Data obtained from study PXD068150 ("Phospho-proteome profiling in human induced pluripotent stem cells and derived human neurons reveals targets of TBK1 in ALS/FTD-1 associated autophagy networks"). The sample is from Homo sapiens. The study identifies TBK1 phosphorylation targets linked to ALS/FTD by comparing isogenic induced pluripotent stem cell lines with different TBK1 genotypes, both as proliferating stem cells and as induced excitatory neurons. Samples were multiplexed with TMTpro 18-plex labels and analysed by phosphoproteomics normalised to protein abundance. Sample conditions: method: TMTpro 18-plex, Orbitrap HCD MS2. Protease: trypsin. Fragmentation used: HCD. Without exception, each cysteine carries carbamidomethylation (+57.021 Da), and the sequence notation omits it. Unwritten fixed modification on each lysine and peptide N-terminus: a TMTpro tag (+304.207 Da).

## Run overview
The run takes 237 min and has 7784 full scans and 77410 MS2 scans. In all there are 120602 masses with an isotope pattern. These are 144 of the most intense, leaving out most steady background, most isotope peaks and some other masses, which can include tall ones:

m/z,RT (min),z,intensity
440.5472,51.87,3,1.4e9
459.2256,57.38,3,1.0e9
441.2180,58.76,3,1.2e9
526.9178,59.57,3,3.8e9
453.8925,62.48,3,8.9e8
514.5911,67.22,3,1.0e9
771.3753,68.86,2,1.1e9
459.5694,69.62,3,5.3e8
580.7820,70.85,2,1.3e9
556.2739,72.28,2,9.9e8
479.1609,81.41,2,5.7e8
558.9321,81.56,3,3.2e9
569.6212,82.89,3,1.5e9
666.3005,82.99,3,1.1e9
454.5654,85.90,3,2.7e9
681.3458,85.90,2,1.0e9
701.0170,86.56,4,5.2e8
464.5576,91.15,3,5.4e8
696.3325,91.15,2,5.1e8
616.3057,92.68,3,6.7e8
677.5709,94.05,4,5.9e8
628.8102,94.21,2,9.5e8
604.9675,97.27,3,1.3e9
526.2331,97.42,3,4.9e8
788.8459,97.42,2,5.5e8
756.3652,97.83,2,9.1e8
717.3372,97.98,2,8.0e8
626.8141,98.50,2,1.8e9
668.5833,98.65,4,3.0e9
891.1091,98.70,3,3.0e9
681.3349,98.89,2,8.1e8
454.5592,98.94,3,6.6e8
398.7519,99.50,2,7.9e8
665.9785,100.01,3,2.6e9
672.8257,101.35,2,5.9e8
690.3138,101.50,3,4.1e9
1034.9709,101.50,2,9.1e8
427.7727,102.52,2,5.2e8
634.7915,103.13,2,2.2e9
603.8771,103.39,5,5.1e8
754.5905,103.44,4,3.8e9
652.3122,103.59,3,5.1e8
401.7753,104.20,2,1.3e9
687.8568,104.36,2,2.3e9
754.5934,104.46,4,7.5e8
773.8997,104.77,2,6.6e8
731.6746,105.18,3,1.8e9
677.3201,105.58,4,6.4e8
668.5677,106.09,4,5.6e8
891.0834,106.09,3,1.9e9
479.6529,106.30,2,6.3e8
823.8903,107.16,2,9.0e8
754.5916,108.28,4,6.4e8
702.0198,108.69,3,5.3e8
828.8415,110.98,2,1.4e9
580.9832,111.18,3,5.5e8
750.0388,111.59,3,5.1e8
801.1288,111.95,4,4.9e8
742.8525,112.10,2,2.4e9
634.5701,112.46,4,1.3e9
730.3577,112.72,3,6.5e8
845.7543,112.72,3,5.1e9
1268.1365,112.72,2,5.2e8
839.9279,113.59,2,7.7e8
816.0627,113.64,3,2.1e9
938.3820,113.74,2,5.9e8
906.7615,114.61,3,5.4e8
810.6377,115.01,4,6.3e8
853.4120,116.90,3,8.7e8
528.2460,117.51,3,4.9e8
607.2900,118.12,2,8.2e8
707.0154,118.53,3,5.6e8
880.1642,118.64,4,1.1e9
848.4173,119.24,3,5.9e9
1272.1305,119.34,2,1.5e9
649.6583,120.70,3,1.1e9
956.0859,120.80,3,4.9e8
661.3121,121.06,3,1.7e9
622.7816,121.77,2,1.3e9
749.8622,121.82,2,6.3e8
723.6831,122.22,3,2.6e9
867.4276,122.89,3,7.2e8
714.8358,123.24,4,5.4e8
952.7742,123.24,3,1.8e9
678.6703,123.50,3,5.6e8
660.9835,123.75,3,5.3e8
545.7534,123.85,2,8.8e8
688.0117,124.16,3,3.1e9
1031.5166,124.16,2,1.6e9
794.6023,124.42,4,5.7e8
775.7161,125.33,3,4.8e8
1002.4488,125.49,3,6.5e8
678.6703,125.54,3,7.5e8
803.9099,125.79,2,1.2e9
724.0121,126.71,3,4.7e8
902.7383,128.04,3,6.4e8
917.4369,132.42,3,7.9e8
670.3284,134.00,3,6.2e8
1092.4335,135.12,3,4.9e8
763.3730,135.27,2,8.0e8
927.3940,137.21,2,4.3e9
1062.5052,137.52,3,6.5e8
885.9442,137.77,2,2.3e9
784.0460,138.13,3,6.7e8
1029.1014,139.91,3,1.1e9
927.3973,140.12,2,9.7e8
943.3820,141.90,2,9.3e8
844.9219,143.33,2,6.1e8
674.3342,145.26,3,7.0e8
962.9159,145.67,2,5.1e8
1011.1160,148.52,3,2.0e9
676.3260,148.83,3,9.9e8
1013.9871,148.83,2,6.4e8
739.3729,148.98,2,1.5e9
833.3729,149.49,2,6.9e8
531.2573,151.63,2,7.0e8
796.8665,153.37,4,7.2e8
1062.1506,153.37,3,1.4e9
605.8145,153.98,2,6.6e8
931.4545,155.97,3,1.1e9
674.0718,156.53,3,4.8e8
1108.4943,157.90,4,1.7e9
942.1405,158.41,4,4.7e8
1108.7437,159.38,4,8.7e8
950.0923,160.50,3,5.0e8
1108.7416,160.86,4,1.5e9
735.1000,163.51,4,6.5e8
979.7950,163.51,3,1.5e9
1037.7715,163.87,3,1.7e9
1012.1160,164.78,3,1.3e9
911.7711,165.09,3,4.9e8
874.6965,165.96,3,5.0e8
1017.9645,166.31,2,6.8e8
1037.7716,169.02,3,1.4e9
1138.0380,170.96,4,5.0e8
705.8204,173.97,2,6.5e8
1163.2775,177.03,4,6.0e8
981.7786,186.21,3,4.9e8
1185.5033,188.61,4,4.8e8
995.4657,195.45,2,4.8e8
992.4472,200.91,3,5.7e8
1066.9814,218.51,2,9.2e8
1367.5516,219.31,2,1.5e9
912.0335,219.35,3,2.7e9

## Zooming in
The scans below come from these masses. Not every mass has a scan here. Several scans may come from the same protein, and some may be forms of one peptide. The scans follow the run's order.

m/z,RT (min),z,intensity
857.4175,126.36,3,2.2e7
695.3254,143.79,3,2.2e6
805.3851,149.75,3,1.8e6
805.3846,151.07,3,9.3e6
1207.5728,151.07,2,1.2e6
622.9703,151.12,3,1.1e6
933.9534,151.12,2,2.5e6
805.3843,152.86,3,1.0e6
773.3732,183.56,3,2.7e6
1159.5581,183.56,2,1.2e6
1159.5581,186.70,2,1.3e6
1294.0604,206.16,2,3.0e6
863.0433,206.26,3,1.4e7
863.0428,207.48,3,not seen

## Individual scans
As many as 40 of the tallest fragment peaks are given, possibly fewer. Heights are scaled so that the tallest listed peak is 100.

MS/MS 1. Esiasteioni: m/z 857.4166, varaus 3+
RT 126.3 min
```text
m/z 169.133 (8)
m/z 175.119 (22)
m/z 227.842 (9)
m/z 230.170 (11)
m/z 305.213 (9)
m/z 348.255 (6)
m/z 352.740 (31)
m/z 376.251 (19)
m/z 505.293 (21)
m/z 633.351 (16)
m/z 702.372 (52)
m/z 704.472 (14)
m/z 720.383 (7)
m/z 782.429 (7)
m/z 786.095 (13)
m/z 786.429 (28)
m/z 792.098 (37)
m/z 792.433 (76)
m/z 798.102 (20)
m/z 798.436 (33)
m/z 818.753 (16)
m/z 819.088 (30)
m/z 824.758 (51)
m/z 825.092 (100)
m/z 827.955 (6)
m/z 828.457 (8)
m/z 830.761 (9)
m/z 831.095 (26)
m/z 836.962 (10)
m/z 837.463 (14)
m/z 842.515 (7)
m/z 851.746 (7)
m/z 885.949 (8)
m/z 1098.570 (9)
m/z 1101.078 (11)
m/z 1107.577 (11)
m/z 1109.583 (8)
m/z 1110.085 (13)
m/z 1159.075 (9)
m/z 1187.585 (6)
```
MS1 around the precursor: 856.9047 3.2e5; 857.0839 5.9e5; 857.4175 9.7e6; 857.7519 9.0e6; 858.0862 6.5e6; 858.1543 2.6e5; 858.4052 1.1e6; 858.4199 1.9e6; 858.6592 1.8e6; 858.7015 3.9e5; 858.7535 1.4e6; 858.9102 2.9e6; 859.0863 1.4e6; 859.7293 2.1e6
Interpreted peaks: 175.119 is y1+ +R | 704.472 is y3+ +PK | 352.740 is y3++ | 885.949 is y13++ | 376.251 is b1+ +A | 505.293 is b2+ +E | 633.351 is b3+ +Q | 836.962 is y13-H3PO4++ | 702.372 is b4-H3PO4+ | 1187.585 is b9-H3PO4+ | 348.255 is a1+ | 824.758 is precursor-H3PO4+++ | 851.746 is precursor-NH3+++ | 305.213 is cleaved tag | 825.092 is precursor-H3PO4+++ 13C | 837.463 is y13-H3PO4++ 13C
Possible sequences:
* AEQS(ph)PVSSDVEVSS(ph)PKR | likely
* AEQS(ph)PVSSDVEVS(ph)SPKR | unlikely
Positional isomers that this scan does not fully resolve.
Source protein: Zinc finger protein 423 (ZNF423, Q2M1K9), if the peptide is right

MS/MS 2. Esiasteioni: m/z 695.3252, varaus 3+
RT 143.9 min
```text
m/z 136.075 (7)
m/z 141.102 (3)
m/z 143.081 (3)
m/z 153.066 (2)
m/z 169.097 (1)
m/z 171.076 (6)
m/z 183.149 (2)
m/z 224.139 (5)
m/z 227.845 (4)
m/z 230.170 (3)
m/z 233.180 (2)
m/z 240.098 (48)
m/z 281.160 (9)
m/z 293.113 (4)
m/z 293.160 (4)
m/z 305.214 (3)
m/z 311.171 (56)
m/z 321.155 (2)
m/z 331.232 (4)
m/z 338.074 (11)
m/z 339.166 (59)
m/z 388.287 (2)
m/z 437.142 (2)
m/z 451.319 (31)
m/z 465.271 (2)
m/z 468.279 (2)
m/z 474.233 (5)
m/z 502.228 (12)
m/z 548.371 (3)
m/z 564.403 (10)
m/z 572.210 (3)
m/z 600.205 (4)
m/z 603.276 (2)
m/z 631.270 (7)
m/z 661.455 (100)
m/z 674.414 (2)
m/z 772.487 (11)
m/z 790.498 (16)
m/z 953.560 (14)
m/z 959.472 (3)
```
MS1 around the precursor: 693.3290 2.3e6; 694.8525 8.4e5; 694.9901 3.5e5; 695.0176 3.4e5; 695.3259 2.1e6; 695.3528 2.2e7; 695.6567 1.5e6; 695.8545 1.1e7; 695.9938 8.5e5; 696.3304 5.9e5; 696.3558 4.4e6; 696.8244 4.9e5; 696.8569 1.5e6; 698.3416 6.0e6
Interpreted peaks: 451.319 is y1+ +K | 548.371 is y2+ +P | 674.414 is y4-H3PO4+ | 465.271 is y7-H3PO4++ | 959.472 is b8-H3PO4+ | 305.214 is cleaved tag
Possible sequences:
* GLGGS(ph)DGEPASGS(ph)PK | likely
* GLGGS(ph)DGEPAS(ph)GSPK | unlikely
Positional isomers that this scan does not fully resolve.
Source protein: Pecanex-like protein 3 (PCNX3, Q9H6A9)

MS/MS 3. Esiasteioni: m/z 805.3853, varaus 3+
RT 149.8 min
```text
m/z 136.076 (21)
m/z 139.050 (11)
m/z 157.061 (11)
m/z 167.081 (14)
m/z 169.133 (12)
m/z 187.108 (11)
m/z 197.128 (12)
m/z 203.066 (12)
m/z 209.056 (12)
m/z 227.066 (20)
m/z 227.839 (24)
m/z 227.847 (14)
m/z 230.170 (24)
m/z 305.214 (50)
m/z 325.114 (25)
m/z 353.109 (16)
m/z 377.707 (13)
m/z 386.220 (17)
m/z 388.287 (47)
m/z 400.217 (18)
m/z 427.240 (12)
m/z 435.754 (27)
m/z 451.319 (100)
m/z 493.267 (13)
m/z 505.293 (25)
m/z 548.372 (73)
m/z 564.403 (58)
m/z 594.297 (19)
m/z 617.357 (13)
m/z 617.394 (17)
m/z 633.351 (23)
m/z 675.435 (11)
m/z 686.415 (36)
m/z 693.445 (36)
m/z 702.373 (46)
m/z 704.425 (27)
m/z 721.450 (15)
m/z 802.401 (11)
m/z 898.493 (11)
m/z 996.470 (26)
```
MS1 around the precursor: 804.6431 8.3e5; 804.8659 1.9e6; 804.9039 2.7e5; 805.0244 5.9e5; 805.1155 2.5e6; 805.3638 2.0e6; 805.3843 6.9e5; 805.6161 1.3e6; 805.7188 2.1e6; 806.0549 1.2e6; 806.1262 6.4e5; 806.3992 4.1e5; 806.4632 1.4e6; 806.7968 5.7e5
Interpreted peaks: 451.319 is y1+ +K | 548.372 is y2+ +P | 802.401 is y4+ +SS(ph) | 505.293 is b2+ +AE | 633.351 is b3+ +Q | 996.470 is b6+ +S(ph)PV | 617.394 is y3-H3PO4+ | 704.425 is y4-H3PO4+ | 702.373 is b4-H3PO4+ | 898.493 is b6-H3PO4+ | 305.214 is cleaved tag
Possible sequences:
* AEQS(ph)PVSSDVEVSS(ph)PK | probable
* AEQS(ph)PVSSDVEVS(ph)SPK | unlikely
Positional isomers that this scan does not fully resolve.
Source protein: Zinc finger protein 423 (ZNF423, Q2M1K9)

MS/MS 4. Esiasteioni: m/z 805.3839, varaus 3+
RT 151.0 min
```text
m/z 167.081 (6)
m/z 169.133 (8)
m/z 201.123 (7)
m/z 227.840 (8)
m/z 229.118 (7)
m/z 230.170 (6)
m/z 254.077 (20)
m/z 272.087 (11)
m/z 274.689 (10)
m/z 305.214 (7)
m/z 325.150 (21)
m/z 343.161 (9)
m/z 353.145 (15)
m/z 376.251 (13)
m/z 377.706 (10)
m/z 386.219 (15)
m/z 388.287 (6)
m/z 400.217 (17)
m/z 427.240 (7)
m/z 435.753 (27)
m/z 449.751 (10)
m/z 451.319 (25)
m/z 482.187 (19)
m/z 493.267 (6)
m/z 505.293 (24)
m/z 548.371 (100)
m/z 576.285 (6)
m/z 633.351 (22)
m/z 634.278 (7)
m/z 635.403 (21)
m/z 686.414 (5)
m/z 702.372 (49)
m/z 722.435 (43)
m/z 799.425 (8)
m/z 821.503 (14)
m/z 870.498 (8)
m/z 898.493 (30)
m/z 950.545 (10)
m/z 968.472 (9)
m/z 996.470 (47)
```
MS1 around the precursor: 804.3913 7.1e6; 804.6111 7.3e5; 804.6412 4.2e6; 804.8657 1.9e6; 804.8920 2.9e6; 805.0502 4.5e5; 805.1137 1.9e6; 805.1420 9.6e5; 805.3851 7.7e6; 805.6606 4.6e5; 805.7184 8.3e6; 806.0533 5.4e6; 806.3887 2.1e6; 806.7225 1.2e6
Same precursor as scan 3. A modification may sit on another residue here, which would move the fragments between the two sites. The peaks in common include scan 3's b2+, b3+, b6+, y1+ and y2+.
Interpreted peaks: 451.319 is y1+ +K | 548.371 is y2+ +P | 274.689 is y2++ | 635.403 is y3+ +S | 722.435 is y4+ +S | 821.503 is y5+ +V | 950.545 is y6+ +E | 376.251 is b1+ +A | 505.293 is b2+ +E | 633.351 is b3+ +Q | 996.470 is b6+ +S(ph)PV | 702.372 is b4-H3PO4+ | 799.425 is b5-H3PO4+ | 898.493 is b6-H3PO4+ | 968.472 is a6+ | 201.123 is internal-VE-CO | 229.118 is internal-VE | 305.214 is cleaved tag
Possible sequences:
* AEQS(ph)PVSS(ph)DVEVSSPK | probable
Source protein: Zinc finger protein 423 (ZNF423, Q2M1K9)

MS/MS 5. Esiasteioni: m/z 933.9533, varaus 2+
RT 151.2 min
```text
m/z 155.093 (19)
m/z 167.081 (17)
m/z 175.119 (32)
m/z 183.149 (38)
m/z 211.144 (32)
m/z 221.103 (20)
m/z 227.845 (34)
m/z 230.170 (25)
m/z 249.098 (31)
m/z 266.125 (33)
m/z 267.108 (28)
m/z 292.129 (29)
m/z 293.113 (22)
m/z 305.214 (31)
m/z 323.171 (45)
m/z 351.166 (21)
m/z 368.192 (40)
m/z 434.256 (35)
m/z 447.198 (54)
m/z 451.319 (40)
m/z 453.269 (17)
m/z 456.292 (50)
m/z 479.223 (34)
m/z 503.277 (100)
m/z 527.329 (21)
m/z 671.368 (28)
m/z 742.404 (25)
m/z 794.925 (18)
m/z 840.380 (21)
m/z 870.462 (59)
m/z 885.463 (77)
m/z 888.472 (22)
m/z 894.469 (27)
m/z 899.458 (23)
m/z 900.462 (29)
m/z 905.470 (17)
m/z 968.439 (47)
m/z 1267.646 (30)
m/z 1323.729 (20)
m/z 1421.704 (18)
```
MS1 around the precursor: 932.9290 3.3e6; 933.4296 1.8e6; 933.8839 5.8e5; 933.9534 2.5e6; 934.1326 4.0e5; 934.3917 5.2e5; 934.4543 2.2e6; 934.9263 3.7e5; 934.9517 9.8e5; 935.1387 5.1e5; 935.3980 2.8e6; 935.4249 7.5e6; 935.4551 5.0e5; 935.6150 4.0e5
Interpreted peaks: 447.198 is y3+ +HQY | 899.458 is y7+ | 434.256 is b1+ +E | 840.380 is b5+ | 968.439 is b6+ +Q | 292.129 is y2-H2O+ | 293.113 is y2-NH3+ | 503.277 is b2-H3PO4+ | 671.368 is b4-H3PO4+ | 742.404 is b5-H3PO4+ | 870.462 is b6-H3PO4+ | 368.192 is internal-PAAQ | 453.269 is internal-PLLE | 305.214 is cleaved tag
Possible sequences:
* ES(ph)PAAQPLLEHQY | confident
Source protein: Pecanex-like protein 3 (PCNX3, Q9H6A9)

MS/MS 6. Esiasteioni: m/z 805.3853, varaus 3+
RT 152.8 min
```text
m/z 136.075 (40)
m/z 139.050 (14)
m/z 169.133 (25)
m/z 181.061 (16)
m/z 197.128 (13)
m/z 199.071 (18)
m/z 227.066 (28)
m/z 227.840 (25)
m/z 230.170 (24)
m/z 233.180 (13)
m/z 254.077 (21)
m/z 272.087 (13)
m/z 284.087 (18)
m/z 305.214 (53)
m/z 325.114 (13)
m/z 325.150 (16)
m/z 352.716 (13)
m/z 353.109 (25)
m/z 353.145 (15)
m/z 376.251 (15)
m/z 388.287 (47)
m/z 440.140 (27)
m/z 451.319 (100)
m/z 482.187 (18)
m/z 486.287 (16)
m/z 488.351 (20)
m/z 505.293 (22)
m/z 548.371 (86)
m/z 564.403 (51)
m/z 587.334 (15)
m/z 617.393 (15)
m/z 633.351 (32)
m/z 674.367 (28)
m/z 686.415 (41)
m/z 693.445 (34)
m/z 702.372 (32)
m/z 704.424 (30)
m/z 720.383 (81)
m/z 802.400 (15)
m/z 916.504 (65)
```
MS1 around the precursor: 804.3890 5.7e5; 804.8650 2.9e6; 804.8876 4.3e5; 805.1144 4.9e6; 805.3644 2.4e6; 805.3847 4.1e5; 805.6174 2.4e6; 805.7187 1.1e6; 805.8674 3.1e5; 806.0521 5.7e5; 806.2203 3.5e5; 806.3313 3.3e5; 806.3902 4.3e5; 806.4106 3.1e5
The same precursor as scan 3, but 3 min later. A modification may sit on another residue here, which would move the fragments between the two sites. The peaks in common include scan 3's b2+, b3+, y1+, y2+ and y4+.
Interpreted peaks: 451.319 is y1+ +K | 548.371 is y2+ +P | 802.400 is y4+ +SS(ph) | 376.251 is b1+ +A | 505.293 is b2+ +E | 633.351 is b3+ +Q | 720.383 is b4+ +S | 916.504 is b6+ +PV | 617.393 is y3-H3PO4+ | 704.424 is y4-H3PO4+ | 352.716 is y4-H3PO4++ | 702.372 is b4-H2O+ | 169.133 is internal-PV-CO | 197.128 is internal-PV | 305.214 is cleaved tag
Possible sequences:
* AEQSPVSS(ph)DVEVSS(ph)PK | likely
* AEQSPVS(ph)SDVEVSS(ph)PK | unlikely
Positional isomers that this scan does not fully resolve.
Source protein: Zinc finger protein 423 (ZNF423, Q2M1K9)

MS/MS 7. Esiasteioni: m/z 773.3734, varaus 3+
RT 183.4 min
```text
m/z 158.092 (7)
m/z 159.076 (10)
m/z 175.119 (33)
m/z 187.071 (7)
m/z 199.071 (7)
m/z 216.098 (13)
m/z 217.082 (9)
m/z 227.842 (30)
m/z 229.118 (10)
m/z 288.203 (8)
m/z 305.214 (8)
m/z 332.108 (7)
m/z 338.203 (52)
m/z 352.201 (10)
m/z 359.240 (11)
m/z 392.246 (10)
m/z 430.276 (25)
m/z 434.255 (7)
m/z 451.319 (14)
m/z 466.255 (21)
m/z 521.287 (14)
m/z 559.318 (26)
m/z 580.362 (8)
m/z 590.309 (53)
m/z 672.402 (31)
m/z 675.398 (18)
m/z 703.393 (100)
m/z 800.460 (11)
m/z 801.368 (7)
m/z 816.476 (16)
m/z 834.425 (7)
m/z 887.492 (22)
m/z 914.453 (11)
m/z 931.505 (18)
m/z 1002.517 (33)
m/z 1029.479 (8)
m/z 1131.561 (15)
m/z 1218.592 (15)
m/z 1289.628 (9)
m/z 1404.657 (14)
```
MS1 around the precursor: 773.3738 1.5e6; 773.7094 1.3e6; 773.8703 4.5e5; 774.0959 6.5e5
Interpreted peaks: 175.119 is y1+ +R | 288.203 is y2+ +I | 359.240 is y3+ +A | 430.276 is y4+ +A | 559.318 is y5+ +E | 672.402 is y6+ +L | 800.460 is y7+ +Q | 887.492 is y8+ +S | 1002.517 is y9+ +D | 1131.561 is y10+ +E | 1218.592 is y11+ +S | 1289.628 is y12+ +A | 1404.657 is y13+ +D | 392.246 is b1+ +S | 521.287 is b2+ +E | 801.368 is b4+ +S(ph)L | 914.453 is b5+ +I | 1029.479 is b6+ +D | 158.092 is y1-NH3+ | 590.309 is b3-H3PO4+ | 703.393 is b4-H3PO4+ | 816.476 is b5-H3PO4+ | 931.505 is b6-H3PO4+ | 159.076 is internal-AS | 187.071 is internal-DA | 199.071 is internal-SE-H2O | 216.098 is internal-SQ | 217.082 is internal-SE | 229.118 is internal-ID | 332.108 is internal-SED | 305.214 is cleaved tag
Possible sequences:
* SES(ph)LIDASEDSQLEAAIR | confident
Source protein: UBX domain-containing protein 7 (UBXN7, O94888)

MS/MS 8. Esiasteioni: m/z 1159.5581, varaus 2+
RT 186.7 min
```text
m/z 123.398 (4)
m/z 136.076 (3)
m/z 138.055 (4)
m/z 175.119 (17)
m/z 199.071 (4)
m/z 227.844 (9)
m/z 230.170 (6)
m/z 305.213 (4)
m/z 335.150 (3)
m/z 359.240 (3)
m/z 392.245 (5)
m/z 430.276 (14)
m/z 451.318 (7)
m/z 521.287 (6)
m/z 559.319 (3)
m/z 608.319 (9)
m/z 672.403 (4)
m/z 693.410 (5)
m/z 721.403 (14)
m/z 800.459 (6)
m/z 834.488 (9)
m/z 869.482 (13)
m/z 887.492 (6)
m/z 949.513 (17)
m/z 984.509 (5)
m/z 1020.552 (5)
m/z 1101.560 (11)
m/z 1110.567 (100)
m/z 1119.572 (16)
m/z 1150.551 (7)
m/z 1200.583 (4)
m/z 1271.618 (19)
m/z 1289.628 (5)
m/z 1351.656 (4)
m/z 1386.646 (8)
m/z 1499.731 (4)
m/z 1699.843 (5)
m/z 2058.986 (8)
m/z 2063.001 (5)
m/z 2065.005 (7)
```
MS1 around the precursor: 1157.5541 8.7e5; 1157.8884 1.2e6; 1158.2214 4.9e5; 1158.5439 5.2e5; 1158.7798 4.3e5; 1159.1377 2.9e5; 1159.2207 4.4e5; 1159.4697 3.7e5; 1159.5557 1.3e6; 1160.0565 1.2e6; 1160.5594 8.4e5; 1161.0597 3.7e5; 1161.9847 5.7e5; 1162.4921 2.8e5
Same neutral mass as scan 7, at another charge, but 3 min later. A modification may sit on another residue here, which would move the fragments between the two sites. Shared peaks include that scan's b1+, b2+, y1+, y3+, y4+, y5+, y6+ and y7+.
Interpreted peaks: 175.119 is y1+ +R | 359.240 is y3+ +AI | 430.276 is y4+ +A | 559.319 is y5+ +E | 672.403 is y6+ +L | 800.459 is y7+ +Q | 392.245 is b1+ +S | 521.287 is b2+ +E | 608.319 is b3+ +S | 721.403 is b4+ +L | 834.488 is b5+ +I | 949.513 is b6+ +D | 1020.552 is b7+ +A | 1351.656 is b10+ +SED | 869.482 is y8-H3PO4+ | 984.509 is y9-H3PO4+ | 1200.583 is y11-H3PO4+ | 1271.618 is y12-H3PO4+ | 1386.646 is y13-H3PO4+ | 1499.731 is y14-H3PO4+ | 1699.843 is y16-H3PO4+ | 693.410 is a4+ | 1110.567 is precursor-H3PO4++ | 1150.551 is precursor-H2O++ | 305.213 is cleaved tag
Possible sequences:
* SESLIDASEDS(ph)QLEAAIR | confident
Source protein: UBX domain-containing protein 7 (UBXN7, O94888)

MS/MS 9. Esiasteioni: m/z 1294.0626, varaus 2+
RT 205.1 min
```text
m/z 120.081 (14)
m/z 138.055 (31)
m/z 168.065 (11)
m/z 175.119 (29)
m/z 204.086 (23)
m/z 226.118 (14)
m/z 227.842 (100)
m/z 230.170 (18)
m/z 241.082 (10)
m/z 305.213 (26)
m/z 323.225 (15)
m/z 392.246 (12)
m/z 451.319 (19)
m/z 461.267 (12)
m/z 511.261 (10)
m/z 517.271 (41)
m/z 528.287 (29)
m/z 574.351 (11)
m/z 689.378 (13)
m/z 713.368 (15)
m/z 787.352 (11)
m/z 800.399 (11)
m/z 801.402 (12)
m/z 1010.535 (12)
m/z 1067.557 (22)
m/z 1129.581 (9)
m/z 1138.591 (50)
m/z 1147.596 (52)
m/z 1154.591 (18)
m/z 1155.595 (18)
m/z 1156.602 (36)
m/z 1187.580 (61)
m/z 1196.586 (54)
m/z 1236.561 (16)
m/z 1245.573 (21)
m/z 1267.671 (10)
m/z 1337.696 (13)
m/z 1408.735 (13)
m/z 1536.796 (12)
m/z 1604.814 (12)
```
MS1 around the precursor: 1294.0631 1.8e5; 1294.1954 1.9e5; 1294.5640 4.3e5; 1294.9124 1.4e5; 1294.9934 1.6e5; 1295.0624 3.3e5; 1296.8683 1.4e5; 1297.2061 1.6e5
Interpreted peaks: 175.119 is y1+ +R | 528.287 is y6+ | 713.368 is y9+ +GGA | 800.399 is y10+ +S | 1010.535 is y12+ +PL | 1067.557 is y13+ +G | 1154.591 is y14+ +S | 1267.671 is y15+ +L | 392.246 is b1+ +S | 787.352 is b4+ +S(ph)ID | 511.261 is y6-NH3+ | 461.267 is b2-H3PO4+ | 574.351 is b3-H3PO4+ | 689.378 is b4-H3PO4+ | 226.118 is internal-GAP | 305.213 is cleaved tag | 1155.595 is y14+ 13C
Possible sequences:
* SS(ph)IDS(ph)QAS(ph)LSGPLSGGAPGAGAR | probable
Source protein: Coiled-coil domain-containing protein 85C (CCDC85C, A6NKD9)

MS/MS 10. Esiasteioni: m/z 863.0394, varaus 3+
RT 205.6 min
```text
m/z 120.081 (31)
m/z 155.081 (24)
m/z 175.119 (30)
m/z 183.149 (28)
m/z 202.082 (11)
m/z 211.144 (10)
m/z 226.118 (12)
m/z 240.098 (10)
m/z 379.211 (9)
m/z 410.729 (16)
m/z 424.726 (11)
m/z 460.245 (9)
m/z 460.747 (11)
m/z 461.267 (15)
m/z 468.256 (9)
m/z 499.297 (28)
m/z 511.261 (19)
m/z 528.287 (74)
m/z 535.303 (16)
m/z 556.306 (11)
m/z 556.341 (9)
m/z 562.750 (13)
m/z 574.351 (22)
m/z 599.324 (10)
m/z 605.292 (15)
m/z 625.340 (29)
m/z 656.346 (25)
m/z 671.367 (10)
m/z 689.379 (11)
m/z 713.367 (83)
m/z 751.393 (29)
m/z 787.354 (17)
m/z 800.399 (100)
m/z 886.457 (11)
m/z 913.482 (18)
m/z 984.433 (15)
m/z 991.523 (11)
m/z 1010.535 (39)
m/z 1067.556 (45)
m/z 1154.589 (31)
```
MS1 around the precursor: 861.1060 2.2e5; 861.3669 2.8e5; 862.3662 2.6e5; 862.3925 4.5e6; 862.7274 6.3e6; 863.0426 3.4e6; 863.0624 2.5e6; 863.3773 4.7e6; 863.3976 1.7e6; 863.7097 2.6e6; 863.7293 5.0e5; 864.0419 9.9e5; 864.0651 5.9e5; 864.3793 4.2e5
Interpreted peaks: 175.119 is y1+ +R | 528.287 is y6+ | 599.324 is y7+ +A | 656.346 is y8+ +G | 713.367 is y9+ +G | 800.399 is y10+ +S | 913.482 is y11+ +L | 1010.535 is y12+ +P | 1067.556 is y13+ +G | 1154.589 is y14+ +S | 787.354 is b4+ | 511.261 is y6-NH3+ | 625.340 is y15-H2O++ | 461.267 is b2-H3PO4+ | 574.351 is b3-H3PO4+ | 689.379 is b4-H3PO4+ | 984.433 is b6-H3PO4+ | 155.081 is internal-GP | 183.149 is internal-PL-CO | 202.082 is internal-SGG | 211.144 is internal-PL | 226.118 is internal-GAP
Possible sequences:
* SS(ph)IDS(ph)QAS(ph)LSGPLSGGAPGAGAR | possible
* S(ph)SIDS(ph)QAS(ph)LSGPLSGGAPGAGAR | possible
Positional isomers that this scan does not fully resolve.
Source protein: Coiled-coil domain-containing protein 85C (CCDC85C, A6NKD9)

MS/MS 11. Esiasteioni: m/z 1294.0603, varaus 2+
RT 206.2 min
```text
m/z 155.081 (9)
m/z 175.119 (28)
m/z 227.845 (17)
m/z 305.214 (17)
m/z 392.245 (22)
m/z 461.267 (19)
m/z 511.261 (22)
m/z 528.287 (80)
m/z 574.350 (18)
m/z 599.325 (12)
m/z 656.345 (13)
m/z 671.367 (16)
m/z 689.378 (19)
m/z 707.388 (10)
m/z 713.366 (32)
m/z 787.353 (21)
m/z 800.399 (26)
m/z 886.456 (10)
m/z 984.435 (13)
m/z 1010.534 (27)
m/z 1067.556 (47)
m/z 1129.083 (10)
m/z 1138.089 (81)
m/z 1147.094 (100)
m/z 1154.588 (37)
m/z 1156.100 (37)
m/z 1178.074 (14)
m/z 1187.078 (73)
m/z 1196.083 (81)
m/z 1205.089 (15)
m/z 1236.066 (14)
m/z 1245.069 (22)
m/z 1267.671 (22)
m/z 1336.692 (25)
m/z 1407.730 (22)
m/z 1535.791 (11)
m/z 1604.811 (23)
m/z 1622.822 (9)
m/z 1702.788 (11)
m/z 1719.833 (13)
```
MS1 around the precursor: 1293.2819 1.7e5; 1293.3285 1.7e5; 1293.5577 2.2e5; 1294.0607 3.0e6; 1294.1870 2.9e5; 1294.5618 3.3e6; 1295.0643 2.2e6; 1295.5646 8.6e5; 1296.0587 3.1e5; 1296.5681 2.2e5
The same precursor as scan 9. Shared peaks include that scan's y1+, y6+, y9+, y10+, y12+, y13+, y14+ and y15+.
Interpreted peaks: 175.119 is y1+ +R | 528.287 is y6+ | 599.325 is y7+ +A | 656.345 is y8+ +G | 713.366 is y9+ +G | 800.399 is y10+ +S | 1010.534 is y12+ +PL | 1067.556 is y13+ +G | 1154.588 is y14+ +S | 1267.671 is y15+ +L | 392.245 is b1+ +S | 787.353 is b4+ +S(ph)ID | 511.261 is y6-NH3+ | 1336.692 is y16-H3PO4+ | 1407.730 is y17-H3PO4+ | 1535.791 is y18-H3PO4+ | 1702.788 is y19-H3PO4+ | 461.267 is b2-H3PO4+ | 574.350 is b3-H3PO4+ | 689.378 is b4-H3PO4+ | 984.435 is b6-H3PO4+ | 1245.069 is precursor-H3PO4++ | 155.081 is internal-GP | 305.214 is cleaved tag
Possible sequences:
* SS(ph)IDS(ph)QAS(ph)LSGPLSGGAPGAGAR | probable
Source protein: Coiled-coil domain-containing protein 85C (CCDC85C, A6NKD9)

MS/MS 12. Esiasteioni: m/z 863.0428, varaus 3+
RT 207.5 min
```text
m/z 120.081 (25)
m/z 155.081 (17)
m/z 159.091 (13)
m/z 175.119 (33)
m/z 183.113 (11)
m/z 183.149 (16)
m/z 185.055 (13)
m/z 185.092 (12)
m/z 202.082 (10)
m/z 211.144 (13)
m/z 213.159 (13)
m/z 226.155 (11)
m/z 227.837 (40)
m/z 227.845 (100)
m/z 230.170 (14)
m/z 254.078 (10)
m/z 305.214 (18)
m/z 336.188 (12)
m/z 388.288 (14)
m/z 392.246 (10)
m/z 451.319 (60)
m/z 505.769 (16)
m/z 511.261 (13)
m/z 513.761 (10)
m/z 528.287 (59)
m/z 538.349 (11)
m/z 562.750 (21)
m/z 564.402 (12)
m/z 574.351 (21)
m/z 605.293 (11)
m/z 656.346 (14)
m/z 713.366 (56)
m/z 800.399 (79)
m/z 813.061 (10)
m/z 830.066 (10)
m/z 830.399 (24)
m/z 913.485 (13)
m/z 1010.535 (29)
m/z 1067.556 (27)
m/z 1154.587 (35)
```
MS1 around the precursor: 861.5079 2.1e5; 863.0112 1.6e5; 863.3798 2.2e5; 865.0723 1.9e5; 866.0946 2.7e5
Same neutral mass as scan 11, in a different charge state. Shared peaks include scan 11's y1+, y6+, y8+, y9+, y10+, y12+, y13+ and y14+.
Interpreted peaks: 175.119 is y1+ +R | 528.287 is y6+ | 656.346 is y8+ +GA | 713.366 is y9+ +G | 800.399 is y10+ +S | 913.485 is y11+ +L | 1010.535 is y12+ +P | 505.769 is y12++ | 1067.556 is y13+ +G | 1154.587 is y14+ +S | 392.246 is b1+ +S | 511.261 is y6-NH3+ | 574.351 is b3-H3PO4+ | 155.081 is internal-GP | 183.149 is internal-PL-CO | 202.082 is internal-SGG | 211.144 is internal-PL | 305.214 is cleaved tag
Possible sequences:
* SS(ph)IDS(ph)QAS(ph)LSGPLSGGAPGAGAR | probable
Source protein: Coiled-coil domain-containing protein 85C (CCDC85C, A6NKD9)

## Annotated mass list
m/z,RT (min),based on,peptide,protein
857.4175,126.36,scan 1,AEQS(ph)PVSSDVEVSS(ph)PKR (uncertain),"ZNF423, if the peptide is right"
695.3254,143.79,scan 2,GLGGS(ph)DGEPASGS(ph)PK (site uncertain),PCNX3
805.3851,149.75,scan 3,AEQS(ph)PVSSDVEVSS(ph)PK (site uncertain),ZNF423
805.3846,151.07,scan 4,AEQS(ph)PVSS(ph)DVEVSSPK,ZNF423
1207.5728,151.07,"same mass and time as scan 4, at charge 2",AEQS(ph)PVSS(ph)DVEVSSPK,ZNF423
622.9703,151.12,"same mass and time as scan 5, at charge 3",ES(ph)PAAQPLLEHQY,PCNX3
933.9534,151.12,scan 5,ES(ph)PAAQPLLEHQY,PCNX3
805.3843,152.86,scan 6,AEQSPVSS(ph)DVEVSS(ph)PK (site uncertain),ZNF423
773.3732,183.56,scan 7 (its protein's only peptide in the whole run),SES(ph)LIDASEDSQLEAAIR,UBXN7 (rests on one peptide)
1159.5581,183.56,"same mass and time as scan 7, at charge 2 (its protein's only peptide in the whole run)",SES(ph)LIDASEDSQLEAAIR,UBXN7 (rests on one peptide)
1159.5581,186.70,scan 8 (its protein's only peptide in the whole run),SESLIDASEDS(ph)QLEAAIR,UBXN7 (rests on one peptide)
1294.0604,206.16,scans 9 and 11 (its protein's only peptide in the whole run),SS(ph)IDS(ph)QAS(ph)LSGPLSGGAPGAGAR,CCDC85C (rests on one peptide)
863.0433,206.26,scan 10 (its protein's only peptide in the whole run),SS(ph)IDS(ph)QAS(ph)LSGPLSGGAPGAGAR (site uncertain),CCDC85C (rests on one peptide)
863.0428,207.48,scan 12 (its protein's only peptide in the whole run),SS(ph)IDS(ph)QAS(ph)LSGPLSGGAPGAGAR,CCDC85C (rests on one peptide)

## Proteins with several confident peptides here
- Scans 2 and 5: 2 peptides of Pecanex-like protein 3 (PCNX3, Q9H6A9). These scans cover residues 1943-1957 and 2022-2034 of its 2034 residues.